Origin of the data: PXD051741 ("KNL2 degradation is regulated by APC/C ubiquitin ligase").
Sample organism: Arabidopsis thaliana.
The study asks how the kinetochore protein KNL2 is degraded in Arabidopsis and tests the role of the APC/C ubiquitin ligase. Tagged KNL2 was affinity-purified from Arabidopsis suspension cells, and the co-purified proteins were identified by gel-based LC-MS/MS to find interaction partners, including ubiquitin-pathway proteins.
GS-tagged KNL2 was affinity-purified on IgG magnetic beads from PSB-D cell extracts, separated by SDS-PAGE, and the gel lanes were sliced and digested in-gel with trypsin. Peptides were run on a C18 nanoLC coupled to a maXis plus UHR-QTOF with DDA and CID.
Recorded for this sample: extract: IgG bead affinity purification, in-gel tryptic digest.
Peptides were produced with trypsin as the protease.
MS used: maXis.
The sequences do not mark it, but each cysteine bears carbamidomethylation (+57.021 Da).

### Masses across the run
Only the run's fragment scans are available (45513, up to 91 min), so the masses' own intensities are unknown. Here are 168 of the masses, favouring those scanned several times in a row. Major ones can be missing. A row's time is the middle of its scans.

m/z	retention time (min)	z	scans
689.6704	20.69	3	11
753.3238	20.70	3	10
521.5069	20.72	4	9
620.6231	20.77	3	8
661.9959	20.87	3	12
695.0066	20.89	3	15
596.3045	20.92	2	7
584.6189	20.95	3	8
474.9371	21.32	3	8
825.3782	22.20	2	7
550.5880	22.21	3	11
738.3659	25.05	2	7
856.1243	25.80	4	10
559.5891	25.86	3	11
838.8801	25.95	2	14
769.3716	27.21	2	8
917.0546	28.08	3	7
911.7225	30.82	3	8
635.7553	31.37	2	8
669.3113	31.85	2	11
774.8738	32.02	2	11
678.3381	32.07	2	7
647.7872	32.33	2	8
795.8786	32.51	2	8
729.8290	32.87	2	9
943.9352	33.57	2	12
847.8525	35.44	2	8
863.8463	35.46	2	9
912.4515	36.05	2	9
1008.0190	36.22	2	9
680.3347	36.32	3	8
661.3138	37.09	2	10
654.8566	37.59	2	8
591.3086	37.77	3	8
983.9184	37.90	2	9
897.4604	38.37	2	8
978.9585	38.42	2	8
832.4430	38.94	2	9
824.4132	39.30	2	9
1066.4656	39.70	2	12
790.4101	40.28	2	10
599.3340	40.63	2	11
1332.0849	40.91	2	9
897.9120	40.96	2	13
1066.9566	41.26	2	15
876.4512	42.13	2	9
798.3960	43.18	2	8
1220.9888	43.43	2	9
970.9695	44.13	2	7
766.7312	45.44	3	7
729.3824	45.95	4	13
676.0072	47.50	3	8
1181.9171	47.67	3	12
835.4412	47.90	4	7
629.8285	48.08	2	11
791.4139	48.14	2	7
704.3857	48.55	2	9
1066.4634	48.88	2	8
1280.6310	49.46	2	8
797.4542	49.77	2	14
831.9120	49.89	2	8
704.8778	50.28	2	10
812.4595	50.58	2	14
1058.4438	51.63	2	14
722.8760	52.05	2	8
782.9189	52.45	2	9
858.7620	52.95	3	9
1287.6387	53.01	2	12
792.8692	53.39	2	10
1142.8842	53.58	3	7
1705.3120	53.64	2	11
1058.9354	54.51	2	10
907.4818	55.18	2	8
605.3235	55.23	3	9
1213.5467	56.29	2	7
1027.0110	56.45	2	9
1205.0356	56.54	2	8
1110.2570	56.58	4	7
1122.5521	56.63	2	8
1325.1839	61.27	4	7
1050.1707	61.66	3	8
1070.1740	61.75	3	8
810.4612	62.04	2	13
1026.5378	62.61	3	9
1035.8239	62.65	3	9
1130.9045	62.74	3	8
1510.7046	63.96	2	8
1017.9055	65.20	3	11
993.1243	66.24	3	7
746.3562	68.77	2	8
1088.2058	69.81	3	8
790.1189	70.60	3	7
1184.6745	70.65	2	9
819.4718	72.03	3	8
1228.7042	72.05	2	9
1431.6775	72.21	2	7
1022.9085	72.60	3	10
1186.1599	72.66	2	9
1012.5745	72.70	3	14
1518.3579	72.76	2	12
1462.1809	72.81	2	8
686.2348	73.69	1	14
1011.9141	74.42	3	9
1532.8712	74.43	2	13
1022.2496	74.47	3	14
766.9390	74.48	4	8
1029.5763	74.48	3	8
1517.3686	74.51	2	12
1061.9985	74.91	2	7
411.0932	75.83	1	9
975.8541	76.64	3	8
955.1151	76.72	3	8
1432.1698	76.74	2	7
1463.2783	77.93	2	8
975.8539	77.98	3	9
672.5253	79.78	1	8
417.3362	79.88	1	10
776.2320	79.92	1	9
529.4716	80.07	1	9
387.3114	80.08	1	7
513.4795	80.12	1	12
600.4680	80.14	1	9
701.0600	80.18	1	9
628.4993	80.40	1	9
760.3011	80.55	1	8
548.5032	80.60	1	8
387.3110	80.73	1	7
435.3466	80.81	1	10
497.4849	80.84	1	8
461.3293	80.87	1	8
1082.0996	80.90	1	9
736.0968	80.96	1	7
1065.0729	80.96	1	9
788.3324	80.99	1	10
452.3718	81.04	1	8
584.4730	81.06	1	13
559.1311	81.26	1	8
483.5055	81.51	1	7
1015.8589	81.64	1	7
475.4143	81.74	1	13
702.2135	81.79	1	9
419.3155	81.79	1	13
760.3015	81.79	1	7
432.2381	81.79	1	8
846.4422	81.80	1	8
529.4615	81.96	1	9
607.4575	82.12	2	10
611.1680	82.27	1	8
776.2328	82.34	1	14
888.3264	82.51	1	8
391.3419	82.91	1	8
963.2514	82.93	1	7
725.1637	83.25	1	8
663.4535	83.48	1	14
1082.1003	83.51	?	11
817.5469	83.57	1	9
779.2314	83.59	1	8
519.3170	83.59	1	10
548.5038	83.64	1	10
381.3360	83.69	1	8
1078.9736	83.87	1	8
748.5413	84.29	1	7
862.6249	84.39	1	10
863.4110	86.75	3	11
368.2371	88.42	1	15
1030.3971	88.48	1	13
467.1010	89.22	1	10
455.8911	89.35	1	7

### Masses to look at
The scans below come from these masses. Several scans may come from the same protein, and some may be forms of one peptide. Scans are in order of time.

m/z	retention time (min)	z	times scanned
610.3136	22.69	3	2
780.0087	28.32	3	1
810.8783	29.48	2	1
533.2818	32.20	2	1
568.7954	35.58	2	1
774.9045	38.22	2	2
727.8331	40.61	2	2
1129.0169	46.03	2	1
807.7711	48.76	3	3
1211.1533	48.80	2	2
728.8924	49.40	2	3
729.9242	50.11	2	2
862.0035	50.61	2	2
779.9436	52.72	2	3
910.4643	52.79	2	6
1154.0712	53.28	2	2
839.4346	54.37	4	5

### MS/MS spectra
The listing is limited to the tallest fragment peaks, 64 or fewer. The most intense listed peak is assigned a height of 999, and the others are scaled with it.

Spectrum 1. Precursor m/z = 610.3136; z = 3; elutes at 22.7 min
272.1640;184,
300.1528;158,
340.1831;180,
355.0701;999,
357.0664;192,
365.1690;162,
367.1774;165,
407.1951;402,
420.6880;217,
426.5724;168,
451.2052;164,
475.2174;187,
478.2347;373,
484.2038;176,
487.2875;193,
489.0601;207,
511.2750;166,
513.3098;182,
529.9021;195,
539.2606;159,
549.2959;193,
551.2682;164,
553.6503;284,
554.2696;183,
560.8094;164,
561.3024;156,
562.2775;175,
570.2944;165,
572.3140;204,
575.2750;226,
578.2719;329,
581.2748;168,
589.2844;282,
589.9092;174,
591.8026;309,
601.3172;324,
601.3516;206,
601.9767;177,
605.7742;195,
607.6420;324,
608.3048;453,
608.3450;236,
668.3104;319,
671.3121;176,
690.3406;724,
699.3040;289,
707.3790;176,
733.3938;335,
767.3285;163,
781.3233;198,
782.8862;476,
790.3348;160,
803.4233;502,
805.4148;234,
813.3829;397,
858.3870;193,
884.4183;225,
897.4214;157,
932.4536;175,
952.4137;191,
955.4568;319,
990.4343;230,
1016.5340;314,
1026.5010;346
Marked peaks: 561.3024 y4, 690.3406 y5 +E, 803.4233 y6 +I, 1016.5340 y9 +AAA, 671.3121 b5, 813.3829 b7 +AA, 407.1951 b7^2, 884.4183 b8 +A, 955.4568 b9 +A, 478.2347 b9^2, 1026.5010 b10 +A, 570.2944 b11^2 +I
Potential peptides:
  RQQEEAAAAAIEEEKR (0.90)
From: Uncharacterized protein (AXX17_At5g05610, A0A178UFW7)

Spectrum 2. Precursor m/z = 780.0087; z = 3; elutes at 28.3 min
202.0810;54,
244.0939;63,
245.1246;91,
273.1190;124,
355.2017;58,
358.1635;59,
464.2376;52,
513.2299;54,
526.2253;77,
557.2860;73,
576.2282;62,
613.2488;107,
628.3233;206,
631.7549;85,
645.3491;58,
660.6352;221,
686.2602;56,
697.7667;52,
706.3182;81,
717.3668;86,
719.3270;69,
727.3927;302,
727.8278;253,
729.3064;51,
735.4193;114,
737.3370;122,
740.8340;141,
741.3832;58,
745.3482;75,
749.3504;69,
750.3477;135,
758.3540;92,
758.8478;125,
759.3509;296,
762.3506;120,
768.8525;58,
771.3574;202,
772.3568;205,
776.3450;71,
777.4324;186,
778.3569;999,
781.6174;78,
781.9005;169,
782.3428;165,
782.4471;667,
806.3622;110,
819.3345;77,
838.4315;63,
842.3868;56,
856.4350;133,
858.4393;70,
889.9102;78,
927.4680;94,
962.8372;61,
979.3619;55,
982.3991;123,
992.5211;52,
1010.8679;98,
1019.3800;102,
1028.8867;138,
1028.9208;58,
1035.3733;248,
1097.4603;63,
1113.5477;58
Marked peaks: 557.2860 y5, 628.3233 y6 +A, 727.3927 y7 +V, 856.4350 y8 +E, 927.4680 y9 +A, 464.2376 y9^2, 1113.5477 y11 +GE, 819.3345 b7, 982.3991 b8 +Y, 613.2488 b10^2 +NE, 838.4315 y8-18, 697.7667 b12-17^2
Potential peptides:
  KDEEESTYNEGEAEVAMAHAK (0.90)
From: DNA helicase (At2g03270, O81047)

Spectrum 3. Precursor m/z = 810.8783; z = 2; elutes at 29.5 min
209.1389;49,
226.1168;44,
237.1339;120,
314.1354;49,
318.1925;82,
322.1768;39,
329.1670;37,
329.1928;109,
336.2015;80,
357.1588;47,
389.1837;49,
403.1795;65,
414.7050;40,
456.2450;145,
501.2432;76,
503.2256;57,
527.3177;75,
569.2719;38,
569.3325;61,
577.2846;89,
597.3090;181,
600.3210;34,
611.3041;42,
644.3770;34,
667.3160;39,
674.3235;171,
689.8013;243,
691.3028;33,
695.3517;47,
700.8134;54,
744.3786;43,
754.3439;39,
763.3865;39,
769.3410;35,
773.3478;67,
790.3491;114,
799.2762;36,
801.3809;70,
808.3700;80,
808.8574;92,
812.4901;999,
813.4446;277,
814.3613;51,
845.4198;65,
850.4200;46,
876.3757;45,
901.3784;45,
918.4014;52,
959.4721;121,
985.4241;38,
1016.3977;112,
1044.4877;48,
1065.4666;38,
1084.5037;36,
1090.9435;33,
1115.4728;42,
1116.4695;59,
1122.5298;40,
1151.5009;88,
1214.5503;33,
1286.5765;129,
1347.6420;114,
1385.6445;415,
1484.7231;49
Marked peaks: 329.1928 y3 +PGR, 597.3090 y6 +PGN, 744.3786 y7 +F, 845.4198 y8 +T, 959.4721 y9 +N, 1122.5298 y10 +Y, 1347.6420 y12 +PQ, 674.3235 y12^2, 876.3757 b8, 414.7050 y8-17^2, 801.3809 prec-18^2
Potential peptides:
  SGQPQYNTFPGNPGR via the M+1 peak (0.80)
Apparently also in the isolation window: HVVSDSFSSVTEEAK (2+, m/z 811.39): 237.1339 b2, 336.2015 b3, 577.2846 y5, 763.3865 y7, 1286.5765 y12, 1385.6445 y13

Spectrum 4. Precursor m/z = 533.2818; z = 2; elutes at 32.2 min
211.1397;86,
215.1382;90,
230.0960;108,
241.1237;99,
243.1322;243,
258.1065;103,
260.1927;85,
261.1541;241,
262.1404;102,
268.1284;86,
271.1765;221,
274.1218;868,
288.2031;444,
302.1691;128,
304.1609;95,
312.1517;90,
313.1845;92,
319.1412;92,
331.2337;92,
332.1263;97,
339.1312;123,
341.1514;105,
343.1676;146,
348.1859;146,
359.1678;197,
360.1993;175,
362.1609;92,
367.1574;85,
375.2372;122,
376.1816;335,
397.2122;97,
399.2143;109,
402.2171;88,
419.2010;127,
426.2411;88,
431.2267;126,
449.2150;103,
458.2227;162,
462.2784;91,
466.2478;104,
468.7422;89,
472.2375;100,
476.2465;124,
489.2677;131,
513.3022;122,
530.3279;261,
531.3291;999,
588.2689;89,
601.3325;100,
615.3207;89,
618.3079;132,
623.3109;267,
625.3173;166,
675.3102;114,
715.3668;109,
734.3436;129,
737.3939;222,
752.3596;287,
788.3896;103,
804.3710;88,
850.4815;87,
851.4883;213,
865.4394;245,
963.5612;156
Marked peaks: 261.1541 y2 +NK, 348.1859 y3 +S, 476.2465 y4 +Q, 623.3109 y5 +F, 752.3596 y6 +E, 865.4394 y7 +I, 734.3436 y6-18, 788.3896 b7-17
Potential peptides:
  SLIEFQSNK (0.90)
From: DNA helicase (At2g03270, O81047)

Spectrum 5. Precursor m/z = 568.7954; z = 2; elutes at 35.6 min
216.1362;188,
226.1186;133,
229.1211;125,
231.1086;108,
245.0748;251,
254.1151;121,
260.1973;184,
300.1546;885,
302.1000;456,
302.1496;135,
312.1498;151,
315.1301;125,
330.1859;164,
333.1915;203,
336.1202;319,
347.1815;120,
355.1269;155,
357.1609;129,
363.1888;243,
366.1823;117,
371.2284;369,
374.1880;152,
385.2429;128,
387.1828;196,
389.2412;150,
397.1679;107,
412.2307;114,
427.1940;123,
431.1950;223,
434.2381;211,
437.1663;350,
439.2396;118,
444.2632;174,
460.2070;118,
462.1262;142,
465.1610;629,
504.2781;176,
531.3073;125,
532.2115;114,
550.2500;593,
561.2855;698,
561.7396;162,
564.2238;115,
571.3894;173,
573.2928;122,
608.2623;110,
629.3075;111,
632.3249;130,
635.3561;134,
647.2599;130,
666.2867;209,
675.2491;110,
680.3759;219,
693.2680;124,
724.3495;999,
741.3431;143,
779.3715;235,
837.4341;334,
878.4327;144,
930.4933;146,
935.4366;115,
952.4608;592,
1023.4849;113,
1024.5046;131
Marked peaks: 260.1973 y2 +IK, 389.2412 y3 +E, 561.2855 y5 +GD, 724.3495 y6 +Y, 837.4341 y7 +L, 952.4608 y8 +D, 300.1546 b3 +LAD, 371.2284 y3-18, 935.4366 y8-17, 302.1000 GDE internal, 336.1202 YGD internal, 465.1610 YGDE internal
Potential peptides:
  LADLYGDEIK (0.99)
From: DNA helicase (At2g03270, O81047)

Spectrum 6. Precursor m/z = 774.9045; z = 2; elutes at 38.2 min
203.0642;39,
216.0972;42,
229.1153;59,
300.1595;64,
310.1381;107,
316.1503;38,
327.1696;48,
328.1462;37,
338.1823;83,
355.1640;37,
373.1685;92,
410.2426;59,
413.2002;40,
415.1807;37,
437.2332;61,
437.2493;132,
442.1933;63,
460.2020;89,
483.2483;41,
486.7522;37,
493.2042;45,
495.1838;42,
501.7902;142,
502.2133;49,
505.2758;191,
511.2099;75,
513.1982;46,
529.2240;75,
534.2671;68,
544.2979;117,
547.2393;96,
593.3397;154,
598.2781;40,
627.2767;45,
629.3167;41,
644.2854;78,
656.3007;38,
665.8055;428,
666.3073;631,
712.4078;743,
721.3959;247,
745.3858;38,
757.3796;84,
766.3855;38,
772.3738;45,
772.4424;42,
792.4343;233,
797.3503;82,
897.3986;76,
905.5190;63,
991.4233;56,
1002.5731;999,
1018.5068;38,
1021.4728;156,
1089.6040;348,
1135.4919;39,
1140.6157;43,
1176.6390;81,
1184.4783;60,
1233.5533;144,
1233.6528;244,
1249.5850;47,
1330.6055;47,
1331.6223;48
Marked peaks: 338.1823 y2 +YR, 437.2493 y3 +V, 593.3397 y5 +GV, 721.3959 y6 +Q, 792.4343 y7 +A, 905.5190 y8 +L, 1002.5731 y9 +P, 501.7902 y9^2, 1089.6040 y10 +S, 1176.6390 y11 +S, 1233.6528 y12 +G, 203.0642 b2 +SD, 316.1503 b3 +L, 373.1685 b4 +G, 460.2020 b5 +S, 547.2393 b6 +S, 644.2854 b7 +P, 757.3796 b8 +L, 355.1640 b4-18, 442.1933 b5-18, 529.2240 b6-18, 766.3855 prec-17^2, 410.2426 PLAQ internal
Potential peptides:
  SDLGSSPLAQGVVYR (0.99)
From: DNA helicase (At2g03270, O81047)
Apparently also in the isolation window: TNPPDPFQDSWNK (2+, m/z 773.35): 216.0972 b2, 534.2671 y4, 1021.4728 y8, 1233.5533 y10, 1330.6055 y11

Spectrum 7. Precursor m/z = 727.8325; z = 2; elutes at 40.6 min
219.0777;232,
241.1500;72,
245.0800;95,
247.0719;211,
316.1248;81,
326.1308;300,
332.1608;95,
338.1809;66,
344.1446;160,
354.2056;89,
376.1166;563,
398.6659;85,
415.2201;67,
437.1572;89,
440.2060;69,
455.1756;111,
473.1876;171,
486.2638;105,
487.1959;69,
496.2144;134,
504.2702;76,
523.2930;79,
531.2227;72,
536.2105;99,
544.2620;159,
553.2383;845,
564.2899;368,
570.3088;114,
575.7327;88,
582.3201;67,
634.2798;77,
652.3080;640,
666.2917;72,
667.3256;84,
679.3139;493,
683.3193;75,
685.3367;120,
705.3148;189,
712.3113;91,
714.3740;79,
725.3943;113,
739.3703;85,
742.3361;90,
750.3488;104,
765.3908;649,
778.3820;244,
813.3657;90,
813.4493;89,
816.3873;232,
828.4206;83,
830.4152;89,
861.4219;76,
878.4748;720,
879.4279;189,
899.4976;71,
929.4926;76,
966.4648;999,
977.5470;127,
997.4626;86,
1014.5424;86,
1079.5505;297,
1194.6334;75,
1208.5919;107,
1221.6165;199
Marked peaks: 564.2899 y5, 679.3139 y6 +D, 778.3820 y7 +V, 879.4279 y8 +T, 966.4648 y9 +S, 1079.5505 y10 +I, 1208.5919 y11 +E, 247.0719 b2 +DM, 376.1166 b3 +E, 861.4219 y8-18, 219.0777 a2
Potential peptides:
  DMEISTVDGFQGR (0.99)
From: DNA helicase (At2g03270, O81047)

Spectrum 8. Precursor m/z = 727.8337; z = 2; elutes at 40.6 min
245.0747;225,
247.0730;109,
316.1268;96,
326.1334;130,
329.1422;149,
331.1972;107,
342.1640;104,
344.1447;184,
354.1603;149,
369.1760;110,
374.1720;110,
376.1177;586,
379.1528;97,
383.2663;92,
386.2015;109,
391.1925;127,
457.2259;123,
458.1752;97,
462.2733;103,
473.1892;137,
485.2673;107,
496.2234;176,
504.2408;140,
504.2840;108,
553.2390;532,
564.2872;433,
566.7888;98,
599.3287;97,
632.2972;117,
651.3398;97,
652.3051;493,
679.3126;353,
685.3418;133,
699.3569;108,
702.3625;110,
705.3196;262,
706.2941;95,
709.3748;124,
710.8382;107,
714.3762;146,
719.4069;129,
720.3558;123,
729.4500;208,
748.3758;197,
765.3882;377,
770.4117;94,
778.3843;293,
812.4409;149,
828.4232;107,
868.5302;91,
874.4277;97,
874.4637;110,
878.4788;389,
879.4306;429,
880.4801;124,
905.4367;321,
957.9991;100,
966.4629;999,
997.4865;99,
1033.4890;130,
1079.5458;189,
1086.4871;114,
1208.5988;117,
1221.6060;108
Same precursor as scan 7 and at about the same time. Shared peaks include scan 7's b3, y5, y6, y7, y8, y9, y10 and y11.
Marked peaks: 564.2872 y5, 679.3126 y6 +D, 778.3843 y7 +V, 879.4306 y8 +T, 966.4629 y9 +S, 1079.5458 y10 +I, 1208.5988 y11 +E, 247.0730 b2 +DM, 376.1177 b3 +E, 374.1720 MEI internal
Potential peptides:
  DMEISTVDGFQGR (0.99)
From: DNA helicase (At2g03270, O81047)

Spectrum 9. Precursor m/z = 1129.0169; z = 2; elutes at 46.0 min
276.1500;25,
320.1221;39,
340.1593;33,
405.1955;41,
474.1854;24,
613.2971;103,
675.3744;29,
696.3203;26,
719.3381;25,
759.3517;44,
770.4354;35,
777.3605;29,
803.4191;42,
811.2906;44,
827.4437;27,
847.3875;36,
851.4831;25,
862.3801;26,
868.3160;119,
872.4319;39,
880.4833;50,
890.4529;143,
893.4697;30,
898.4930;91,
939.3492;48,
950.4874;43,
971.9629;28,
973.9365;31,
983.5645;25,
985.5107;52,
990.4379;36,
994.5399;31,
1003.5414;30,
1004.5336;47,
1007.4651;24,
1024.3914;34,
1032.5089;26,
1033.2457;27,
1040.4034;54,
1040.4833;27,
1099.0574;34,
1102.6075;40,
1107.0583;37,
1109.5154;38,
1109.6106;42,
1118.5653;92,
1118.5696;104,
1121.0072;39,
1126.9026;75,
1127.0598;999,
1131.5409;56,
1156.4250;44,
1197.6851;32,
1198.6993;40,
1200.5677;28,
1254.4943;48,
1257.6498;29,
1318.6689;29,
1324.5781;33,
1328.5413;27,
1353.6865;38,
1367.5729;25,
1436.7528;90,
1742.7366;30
Marked peaks: 276.1500 y2 +EK, 405.1955 y3 +E, 811.2906 y6 +CDM, 868.3160 y7 +G, 939.3492 y8 +A, 1040.4034 y9 +T, 1254.4943 y11 +VD, 1367.5729 y12 +L, 777.3605 b8, 890.4529 b9 +L, 1003.5414 b10 +L, 1102.6075 b11 +V, 1318.6689 b13 +DT, 474.1854 b5-18, 759.3517 b8-18, 872.4319 b9-18, 985.5107 b10-18
Potential peptides:
  SSSTEATLLLVDTAGCDMEEK (0.99)
From: DNA helicase (At2g03270, O81047)

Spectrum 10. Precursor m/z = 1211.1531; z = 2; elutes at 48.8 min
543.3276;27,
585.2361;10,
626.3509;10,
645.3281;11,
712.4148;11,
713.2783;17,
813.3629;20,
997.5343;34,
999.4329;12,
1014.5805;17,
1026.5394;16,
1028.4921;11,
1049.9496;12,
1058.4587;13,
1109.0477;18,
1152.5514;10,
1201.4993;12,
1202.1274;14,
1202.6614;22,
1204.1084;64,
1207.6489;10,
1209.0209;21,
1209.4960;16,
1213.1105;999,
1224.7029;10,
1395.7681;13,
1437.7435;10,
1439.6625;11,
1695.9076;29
Marked peaks: 1395.7681 y15, 997.5343 y21^2, 626.3509 b6, 1026.5394 b10, 1202.1274 prec-18^2, 1202.6614 prec-17^2
Potential peptides:
  QVSLPTATLDGPSPPVGALSSALSR (0.60)
From: 1-deoxy-D-xylulose-5-phosphate synthase, chloroplastic (DXS, Q38854), if the peptide is right

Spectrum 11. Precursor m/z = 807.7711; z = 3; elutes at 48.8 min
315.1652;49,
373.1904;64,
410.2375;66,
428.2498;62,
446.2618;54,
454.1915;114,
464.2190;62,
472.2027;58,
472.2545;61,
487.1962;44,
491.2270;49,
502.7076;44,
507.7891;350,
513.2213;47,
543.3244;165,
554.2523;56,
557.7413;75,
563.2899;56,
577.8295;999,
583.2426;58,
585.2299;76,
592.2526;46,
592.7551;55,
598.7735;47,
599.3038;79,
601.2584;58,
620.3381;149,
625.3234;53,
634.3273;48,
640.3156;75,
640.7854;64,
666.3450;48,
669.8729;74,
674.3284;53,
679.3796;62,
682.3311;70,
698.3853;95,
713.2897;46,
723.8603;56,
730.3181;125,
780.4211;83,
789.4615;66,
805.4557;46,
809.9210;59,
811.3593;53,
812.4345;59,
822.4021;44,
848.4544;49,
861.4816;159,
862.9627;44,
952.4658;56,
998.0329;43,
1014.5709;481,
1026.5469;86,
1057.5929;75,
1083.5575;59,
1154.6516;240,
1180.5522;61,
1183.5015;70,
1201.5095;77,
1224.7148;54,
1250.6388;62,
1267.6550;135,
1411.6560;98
Marked peaks: 620.3381 y6, 861.4816 y9 +GAL, 1057.5929 y11 +PV, 1154.6516 y12 +P, 577.8295 y12^2, 669.8729 y14^2 +PS, 698.3853 y15^2 +G, 812.4345 y17^2 +LD, 862.9627 y18^2 +T, 315.1652 b3 +QVS, 428.2498 b4 +L, 1026.5469 b10, 1083.5575 b11 +G, 1267.6550 b13 +PS, 410.2375 b4-18, 679.3796 b7-18, 780.4211 b8-18, 1250.6388 b13-17, 599.3038 PTATLD internal
Potential peptides:
  QVSLPTATLDGPSPPVGALSSALSR (0.90)
From: 1-deoxy-D-xylulose-5-phosphate synthase, chloroplastic (DXS, Q38854)

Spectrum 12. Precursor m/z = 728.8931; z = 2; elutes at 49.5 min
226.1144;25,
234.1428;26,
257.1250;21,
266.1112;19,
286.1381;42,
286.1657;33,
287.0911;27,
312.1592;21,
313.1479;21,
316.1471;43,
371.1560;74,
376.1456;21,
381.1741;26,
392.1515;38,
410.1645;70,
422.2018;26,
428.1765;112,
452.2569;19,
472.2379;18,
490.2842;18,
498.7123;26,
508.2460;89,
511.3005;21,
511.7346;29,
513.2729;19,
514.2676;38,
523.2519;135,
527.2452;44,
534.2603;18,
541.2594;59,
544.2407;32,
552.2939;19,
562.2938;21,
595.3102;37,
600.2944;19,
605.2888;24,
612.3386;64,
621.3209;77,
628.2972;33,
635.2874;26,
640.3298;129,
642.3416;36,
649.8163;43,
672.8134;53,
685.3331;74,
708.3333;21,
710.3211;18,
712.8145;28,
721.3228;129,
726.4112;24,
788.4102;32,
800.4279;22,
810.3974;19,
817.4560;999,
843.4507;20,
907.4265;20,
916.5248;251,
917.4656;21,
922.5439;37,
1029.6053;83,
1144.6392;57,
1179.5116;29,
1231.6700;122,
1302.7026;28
Marked peaks: 508.2460 y4, 817.4560 y7 +PVL, 916.5248 y8 +V, 1029.6053 y9 +L, 1144.6392 y10 +D, 1231.6700 y11 +S, 1302.7026 y12 +A, 226.1144 b3 +GPA, 313.1479 b4 +S, 428.1765 b5 +D, 541.2594 b6 +L, 640.3298 b7 +V, 800.4279 y7-17, 410.1645 b5-18, 523.2519 b6-18, 316.1471 SDL internal, 371.1560 PASD internal
Potential peptides:
  GPASDLVPVLFGER (0.99)
From: DNA helicase (At2g03270, O81047)

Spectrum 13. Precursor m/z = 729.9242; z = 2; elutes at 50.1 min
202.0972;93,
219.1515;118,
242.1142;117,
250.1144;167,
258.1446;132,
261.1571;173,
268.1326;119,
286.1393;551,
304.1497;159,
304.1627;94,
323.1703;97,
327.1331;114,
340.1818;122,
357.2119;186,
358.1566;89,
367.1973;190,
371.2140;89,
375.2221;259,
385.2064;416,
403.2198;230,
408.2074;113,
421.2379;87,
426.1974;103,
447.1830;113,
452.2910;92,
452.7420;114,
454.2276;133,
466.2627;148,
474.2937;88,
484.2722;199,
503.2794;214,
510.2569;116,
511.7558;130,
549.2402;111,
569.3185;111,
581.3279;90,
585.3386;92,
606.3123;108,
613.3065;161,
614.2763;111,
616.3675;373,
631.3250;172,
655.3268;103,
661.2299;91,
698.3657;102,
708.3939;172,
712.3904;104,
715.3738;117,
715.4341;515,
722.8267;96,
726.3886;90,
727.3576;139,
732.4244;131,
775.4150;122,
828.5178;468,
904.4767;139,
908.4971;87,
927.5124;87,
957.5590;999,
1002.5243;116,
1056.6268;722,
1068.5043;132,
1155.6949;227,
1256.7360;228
Marked peaks: 375.2221 y3 +EVK, 503.2794 y4 +Q, 616.3675 y5 +L, 715.4341 y6 +V, 828.5178 y7 +I, 957.5590 y8 +E, 1056.6268 y9 +V, 1155.6949 y10 +V, 1256.7360 y11 +T, 304.1497 b3 +TTT, 403.2198 b4 +V, 631.3250 b6 +VE, 357.2119 y3-18, 286.1393 b3-18, 385.2064 b4-18, 484.2722 b5-18
Potential peptides:
  TTTVVEIVLQEVK (0.99)
From: DNA helicase (At2g03270, O81047)

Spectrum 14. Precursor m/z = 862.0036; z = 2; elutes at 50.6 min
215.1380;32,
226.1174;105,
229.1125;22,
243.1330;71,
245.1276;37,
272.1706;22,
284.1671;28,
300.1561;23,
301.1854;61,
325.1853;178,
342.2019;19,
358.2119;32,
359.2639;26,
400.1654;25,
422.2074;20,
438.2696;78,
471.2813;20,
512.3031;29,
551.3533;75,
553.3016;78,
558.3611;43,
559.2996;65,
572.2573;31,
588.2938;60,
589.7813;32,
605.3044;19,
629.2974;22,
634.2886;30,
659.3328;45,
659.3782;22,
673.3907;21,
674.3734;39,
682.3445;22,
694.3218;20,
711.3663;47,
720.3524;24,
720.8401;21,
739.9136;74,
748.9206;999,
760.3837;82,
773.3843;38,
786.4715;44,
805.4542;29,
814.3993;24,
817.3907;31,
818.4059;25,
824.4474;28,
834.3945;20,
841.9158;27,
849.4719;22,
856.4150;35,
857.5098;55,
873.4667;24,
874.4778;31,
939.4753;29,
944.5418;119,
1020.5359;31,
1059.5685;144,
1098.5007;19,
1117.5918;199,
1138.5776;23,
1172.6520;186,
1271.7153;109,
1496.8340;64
Marked peaks: 359.2639 y3 +VLK, 558.3611 y5 +AQ, 673.3907 y6 +D, 786.4715 y7 +L, 857.5098 y8 +A, 944.5418 y9 +S, 1059.5685 y10 +D, 1172.6520 y11 +L, 1271.7153 y12 +V, 1496.8340 y14 +PQ, 748.9206 y14^2, 805.4542 y15^2 +L, 551.3533 b5, 739.9136 y14-18^2, 849.4719 b8-17, 226.1174 PQ internal, 300.1561 ALD internal, 325.1853 PQV internal, 438.2696 LPQV internal, 553.3016 PQVLD internal
Potential peptides:
  LLPQVLDSALDAQVLK (0.99)
From: DNA helicase (At2g03270, O81047)

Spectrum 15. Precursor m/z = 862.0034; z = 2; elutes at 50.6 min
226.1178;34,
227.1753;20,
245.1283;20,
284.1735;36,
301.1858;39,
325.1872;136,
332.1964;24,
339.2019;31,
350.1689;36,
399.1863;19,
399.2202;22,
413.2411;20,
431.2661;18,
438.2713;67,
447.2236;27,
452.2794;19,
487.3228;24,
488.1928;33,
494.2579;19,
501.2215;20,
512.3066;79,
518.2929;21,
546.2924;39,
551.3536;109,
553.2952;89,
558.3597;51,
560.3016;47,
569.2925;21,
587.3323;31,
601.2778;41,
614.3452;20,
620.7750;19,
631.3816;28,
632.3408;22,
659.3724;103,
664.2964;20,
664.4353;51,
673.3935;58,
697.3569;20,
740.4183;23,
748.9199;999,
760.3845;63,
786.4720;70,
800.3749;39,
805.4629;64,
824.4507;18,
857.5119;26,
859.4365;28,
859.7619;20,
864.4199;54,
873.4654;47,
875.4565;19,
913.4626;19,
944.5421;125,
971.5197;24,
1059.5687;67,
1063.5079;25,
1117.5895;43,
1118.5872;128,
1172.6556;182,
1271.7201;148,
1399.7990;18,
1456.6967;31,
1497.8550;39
The same precursor as scan 14 and at about the same time. The peaks in common include scan 14's y7, y8, y9, y10, y11, y12, y14^2 and y15^2.
Marked peaks: 487.3228 y4, 558.3597 y5 +A, 673.3935 y6 +D, 786.4720 y7 +L, 857.5119 y8 +A, 944.5421 y9 +S, 1059.5687 y10 +D, 1172.6556 y11 +L, 1271.7201 y12 +V, 1399.7990 y13 +Q, 748.9199 y14^2 +P, 805.4629 y15^2 +L, 227.1753 b2 +LL, 452.2794 b4 +PQ, 551.3536 b5 +V, 664.4353 b6 +L, 740.4183 y14-17^2, 226.1178 PQ internal, 325.1872 PQV internal, 339.2019 LPQ internal, 438.2713 LPQV internal, 553.2952 PQVLD internal
Potential peptides:
  LLPQVLDSALDAQVLK (0.99)
From: DNA helicase (At2g03270, O81047)

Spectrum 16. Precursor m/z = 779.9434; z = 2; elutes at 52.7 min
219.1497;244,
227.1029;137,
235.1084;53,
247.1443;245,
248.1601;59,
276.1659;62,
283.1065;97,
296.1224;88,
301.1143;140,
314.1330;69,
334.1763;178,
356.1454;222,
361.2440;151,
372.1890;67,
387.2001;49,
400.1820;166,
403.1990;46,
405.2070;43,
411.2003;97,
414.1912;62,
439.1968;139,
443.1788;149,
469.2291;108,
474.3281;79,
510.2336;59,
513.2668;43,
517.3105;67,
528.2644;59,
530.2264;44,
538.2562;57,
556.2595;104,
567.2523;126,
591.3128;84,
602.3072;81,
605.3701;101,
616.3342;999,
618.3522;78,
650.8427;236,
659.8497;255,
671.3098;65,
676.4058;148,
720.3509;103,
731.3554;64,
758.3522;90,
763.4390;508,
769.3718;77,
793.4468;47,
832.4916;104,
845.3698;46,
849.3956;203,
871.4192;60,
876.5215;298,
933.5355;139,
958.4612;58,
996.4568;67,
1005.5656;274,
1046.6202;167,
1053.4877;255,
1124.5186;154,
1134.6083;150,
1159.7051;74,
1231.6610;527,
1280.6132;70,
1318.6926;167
Marked peaks: 276.1659 y2 +TR, 517.3105 y5 +GAL, 618.3522 y6 +T, 832.4916 y8 +TL, 933.5355 y9 +T, 1046.6202 y10 +L, 1159.7051 y11 +I, 301.1143 b3 +NAD, 400.1820 b4 +V, 513.2668 b5 +I, 283.1065 b3-18, 372.1890 a4
Potential peptides:
  NADVILTTLTGALTR (0.90)
From: DNA helicase (At2g03270, O81047)

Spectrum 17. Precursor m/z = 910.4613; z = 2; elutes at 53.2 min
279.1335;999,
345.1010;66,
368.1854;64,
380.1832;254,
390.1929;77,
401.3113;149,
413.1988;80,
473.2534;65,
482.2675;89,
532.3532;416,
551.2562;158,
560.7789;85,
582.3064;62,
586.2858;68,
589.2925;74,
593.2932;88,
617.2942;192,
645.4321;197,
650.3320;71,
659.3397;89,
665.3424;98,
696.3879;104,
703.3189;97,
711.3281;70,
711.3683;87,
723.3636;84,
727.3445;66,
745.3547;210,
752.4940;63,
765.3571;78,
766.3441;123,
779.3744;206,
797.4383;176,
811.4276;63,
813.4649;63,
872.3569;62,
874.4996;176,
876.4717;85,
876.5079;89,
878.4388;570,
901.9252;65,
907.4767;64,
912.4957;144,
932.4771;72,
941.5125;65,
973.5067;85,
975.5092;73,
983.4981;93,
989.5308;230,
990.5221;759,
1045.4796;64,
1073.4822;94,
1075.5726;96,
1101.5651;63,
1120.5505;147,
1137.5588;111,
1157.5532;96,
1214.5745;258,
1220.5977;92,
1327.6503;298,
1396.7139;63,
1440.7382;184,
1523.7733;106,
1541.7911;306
Marked peaks: 279.1335 y2 +PY, 380.1832 y3 +T, 1075.5726 y10, 617.2942 b6, 745.3547 b7 +Q, 1157.5532 b11, 1214.5745 b12 +G, 1327.6503 b13 +I, 1440.7382 b14 +I, 1541.7911 b15 +T, 727.3445 b7-18, 1523.7733 b15-18
Potential peptides:
  LMESGVQPSDIGIITPY (0.90)
From: DNA helicase (At2g03270, O81047)

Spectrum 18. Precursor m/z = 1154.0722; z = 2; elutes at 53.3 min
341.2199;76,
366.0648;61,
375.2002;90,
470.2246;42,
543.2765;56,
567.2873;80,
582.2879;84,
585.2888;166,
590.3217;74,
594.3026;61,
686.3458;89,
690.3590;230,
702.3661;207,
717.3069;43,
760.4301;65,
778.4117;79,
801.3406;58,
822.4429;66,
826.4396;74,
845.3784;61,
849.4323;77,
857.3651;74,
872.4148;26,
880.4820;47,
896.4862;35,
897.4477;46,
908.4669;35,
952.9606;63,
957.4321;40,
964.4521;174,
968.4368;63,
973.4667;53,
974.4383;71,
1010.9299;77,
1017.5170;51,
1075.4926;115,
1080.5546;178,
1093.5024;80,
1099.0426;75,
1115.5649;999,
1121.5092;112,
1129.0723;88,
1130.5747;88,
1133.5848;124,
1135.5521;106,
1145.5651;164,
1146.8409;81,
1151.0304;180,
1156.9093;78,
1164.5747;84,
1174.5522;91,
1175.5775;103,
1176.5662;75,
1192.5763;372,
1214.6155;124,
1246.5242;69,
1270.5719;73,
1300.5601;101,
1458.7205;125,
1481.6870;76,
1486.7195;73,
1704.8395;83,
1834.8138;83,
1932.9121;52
Marked peaks: 590.3217 y5, 760.4301 y7 +GL, 1115.5649 y10 +PEE, 1214.6155 y11 +V, 1458.7205 y13 +DE, 1704.8395 y15 +VF, 702.3661 b7, 849.4323 b8 +F, 964.4521 b9 +D, 1093.5024 b10 +E, 1192.5763 b11 +V, 1932.9121 b18, 585.2888 b6-18, 1075.4926 b10-18, 1174.5522 b11-18, 1164.5747 a11, 1145.5651 prec-17^2
Potential peptides:
  DSSITVVFDEVPEEGLNTSLR (0.90)
From: DNA helicase (At2g03270, O81047)

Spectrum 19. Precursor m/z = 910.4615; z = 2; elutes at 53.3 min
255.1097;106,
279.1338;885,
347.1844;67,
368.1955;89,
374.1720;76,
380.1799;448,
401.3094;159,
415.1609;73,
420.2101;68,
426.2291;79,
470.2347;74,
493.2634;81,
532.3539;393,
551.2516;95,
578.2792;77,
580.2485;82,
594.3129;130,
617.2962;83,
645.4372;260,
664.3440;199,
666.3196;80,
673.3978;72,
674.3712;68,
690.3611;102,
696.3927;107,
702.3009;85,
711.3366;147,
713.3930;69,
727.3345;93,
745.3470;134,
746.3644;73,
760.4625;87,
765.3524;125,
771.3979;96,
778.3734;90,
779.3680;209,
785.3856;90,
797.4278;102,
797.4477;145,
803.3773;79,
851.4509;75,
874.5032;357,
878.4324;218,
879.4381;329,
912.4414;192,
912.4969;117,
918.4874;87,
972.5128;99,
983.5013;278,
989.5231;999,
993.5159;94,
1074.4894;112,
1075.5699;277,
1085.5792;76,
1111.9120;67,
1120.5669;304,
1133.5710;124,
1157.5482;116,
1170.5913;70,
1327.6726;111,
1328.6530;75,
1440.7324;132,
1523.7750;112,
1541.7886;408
The same precursor as scan 17 and at about the same time. Recurring here: scan 17's b7, b11, b13, b14, b15, y2, y3 and y10.
Marked peaks: 279.1338 y2 +PY, 380.1799 y3 +T, 493.2634 y4 +I, 1075.5699 y10, 374.1720 b3 +LME, 617.2962 b6 +SGV, 745.3470 b7 +Q, 1157.5482 b11, 1327.6726 b13 +GI, 1440.7324 b14 +I, 1541.7886 b15 +T, 727.3345 b7-18, 1523.7750 b15-18
Potential peptides:
  LMESGVQPSDIGIITPY (0.90)
From: DNA helicase (At2g03270, O81047)

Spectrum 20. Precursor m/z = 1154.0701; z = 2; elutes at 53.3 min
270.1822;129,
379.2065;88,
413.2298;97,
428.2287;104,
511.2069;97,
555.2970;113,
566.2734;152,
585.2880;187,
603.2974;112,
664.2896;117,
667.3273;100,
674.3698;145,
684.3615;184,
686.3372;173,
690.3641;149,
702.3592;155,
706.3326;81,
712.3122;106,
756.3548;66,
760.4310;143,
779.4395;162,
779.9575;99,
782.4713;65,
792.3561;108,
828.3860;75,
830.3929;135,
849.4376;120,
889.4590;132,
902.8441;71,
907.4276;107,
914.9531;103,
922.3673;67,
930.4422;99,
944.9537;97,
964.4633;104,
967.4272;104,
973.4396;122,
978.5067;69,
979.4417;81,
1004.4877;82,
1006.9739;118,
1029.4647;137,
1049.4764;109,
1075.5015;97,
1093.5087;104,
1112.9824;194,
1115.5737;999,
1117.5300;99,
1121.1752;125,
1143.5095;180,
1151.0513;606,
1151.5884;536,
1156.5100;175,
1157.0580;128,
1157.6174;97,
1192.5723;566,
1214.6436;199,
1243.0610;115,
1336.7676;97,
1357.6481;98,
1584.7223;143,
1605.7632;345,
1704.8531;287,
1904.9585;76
The same precursor as scan 18 and at about the same time. Shared peaks include scan 18's b7, b8, b9, b10, b11, y7, y10 and y15.
Marked peaks: 760.4310 y7, 889.4590 y8 +E, 1115.5737 y10 +PE, 1214.6436 y11 +V, 1605.7632 y14 +FDE, 1704.8531 y15 +V, 1904.9585 y17 +TV, 603.2974 b6, 702.3592 b7 +V, 849.4376 b8 +F, 964.4633 b9 +D, 1093.5087 b10 +E, 1192.5723 b11 +V, 585.2880 b6-18, 684.3615 b7-18, 1075.5015 b10-18, 674.3698 a7
Potential peptides:
  DSSITVVFDEVPEEGLNTSLR (0.90)
From: DNA helicase (At2g03270, O81047)

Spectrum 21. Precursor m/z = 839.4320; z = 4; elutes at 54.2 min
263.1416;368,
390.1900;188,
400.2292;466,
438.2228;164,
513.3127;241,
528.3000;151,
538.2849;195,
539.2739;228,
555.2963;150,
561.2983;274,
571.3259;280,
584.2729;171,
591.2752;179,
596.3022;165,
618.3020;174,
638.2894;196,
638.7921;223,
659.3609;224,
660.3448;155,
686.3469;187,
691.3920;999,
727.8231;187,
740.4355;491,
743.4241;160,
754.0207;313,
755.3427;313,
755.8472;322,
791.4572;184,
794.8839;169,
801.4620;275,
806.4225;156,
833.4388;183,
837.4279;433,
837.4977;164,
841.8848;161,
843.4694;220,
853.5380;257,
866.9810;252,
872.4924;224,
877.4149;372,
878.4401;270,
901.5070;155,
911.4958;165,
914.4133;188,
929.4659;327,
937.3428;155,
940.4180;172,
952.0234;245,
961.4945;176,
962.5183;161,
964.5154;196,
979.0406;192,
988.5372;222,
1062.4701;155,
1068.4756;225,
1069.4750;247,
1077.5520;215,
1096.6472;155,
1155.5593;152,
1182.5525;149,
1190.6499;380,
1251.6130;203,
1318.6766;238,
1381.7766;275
Marked peaks: 400.2292 y4, 513.3127 y5 +I, 740.4355 y7 +NL, 853.5380 y8 +L, 1096.6472 y11 +ATA, 801.4620 y16^2, 866.9810 y17^2 +M, 952.0234 y19^2 +GL, 988.5372 y30^3, 940.4180 b9, 1068.4756 b10 +Q, 591.2752 b11^2 +L, 755.3427 b15^2, 877.4149 b17^2 +LM, 1251.6130 b25^2, 979.0406 y20-17^2, 596.3022 PADQLA internal, 755.8472 b15^2+i, 1069.4750 b10+i
Potential peptides:
  YIDHGAPADQLAEAGLMPSHIAATALNLIGAPR (0.90)
From: 1-deoxy-D-xylulose-5-phosphate synthase, chloroplastic (DXS, Q38854)

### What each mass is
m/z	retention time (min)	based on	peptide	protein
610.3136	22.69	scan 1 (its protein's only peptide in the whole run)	RQQEEAAAAAIEEEKR	Uncharacterized protein (A0A178UFW7) (rests on one peptide)
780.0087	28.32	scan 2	KDEEESTYNEGEAEVAMAHAK	DNA helicase (O81047)
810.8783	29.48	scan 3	SGQPQYNTFPGNPGR via the M+1 peak (uncertain)	-
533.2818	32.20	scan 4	SLIEFQSNK	DNA helicase (O81047)
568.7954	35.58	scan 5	LADLYGDEIK	DNA helicase (O81047)
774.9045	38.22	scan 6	SDLGSSPLAQGVVYR	DNA helicase (O81047)
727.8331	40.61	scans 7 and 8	DMEISTVDGFQGR	DNA helicase (O81047)
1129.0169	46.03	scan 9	SSSTEATLLLVDTAGCDMEEK	DNA helicase (O81047)
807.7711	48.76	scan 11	QVSLPTATLDGPSPPVGALSSALSR	DXS
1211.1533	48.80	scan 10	QVSLPTATLDGPSPPVGALSSALSR (uncertain)	DXS, if the peptide is right
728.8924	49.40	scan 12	GPASDLVPVLFGER	DNA helicase (O81047)
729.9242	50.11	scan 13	TTTVVEIVLQEVK	DNA helicase (O81047)
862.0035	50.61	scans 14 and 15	LLPQVLDSALDAQVLK	DNA helicase (O81047)
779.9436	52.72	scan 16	NADVILTTLTGALTR	DNA helicase (O81047)
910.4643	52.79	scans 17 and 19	LMESGVQPSDIGIITPY	DNA helicase (O81047)
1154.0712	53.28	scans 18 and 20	DSSITVVFDEVPEEGLNTSLR	DNA helicase (O81047)
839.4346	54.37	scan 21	YIDHGAPADQLAEAGLMPSHIAATALNLIGAPR	DXS

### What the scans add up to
- Scans 2, 4, 5, 6, 7, 8, 9, 12, 13, 14, 15, 16, 17, 18, 19 and 20: 12 peptides of DNA helicase (At2g03270, O81047). These scans cover residues 64-72, 94-108, 111-131, 158-171, 219-231, 269-284, 342-356, 420-429, 475-516, 518-534 and 553-565 of its 639 residues.
- Scans 11 and 21: 2 peptides of 1-deoxy-D-xylulose-5-phosphate synthase, chloroplastic (DXS, Q38854). These scans cover residues 249-273 and 681-713 of its 717 residues. Scan 10 may belong here too.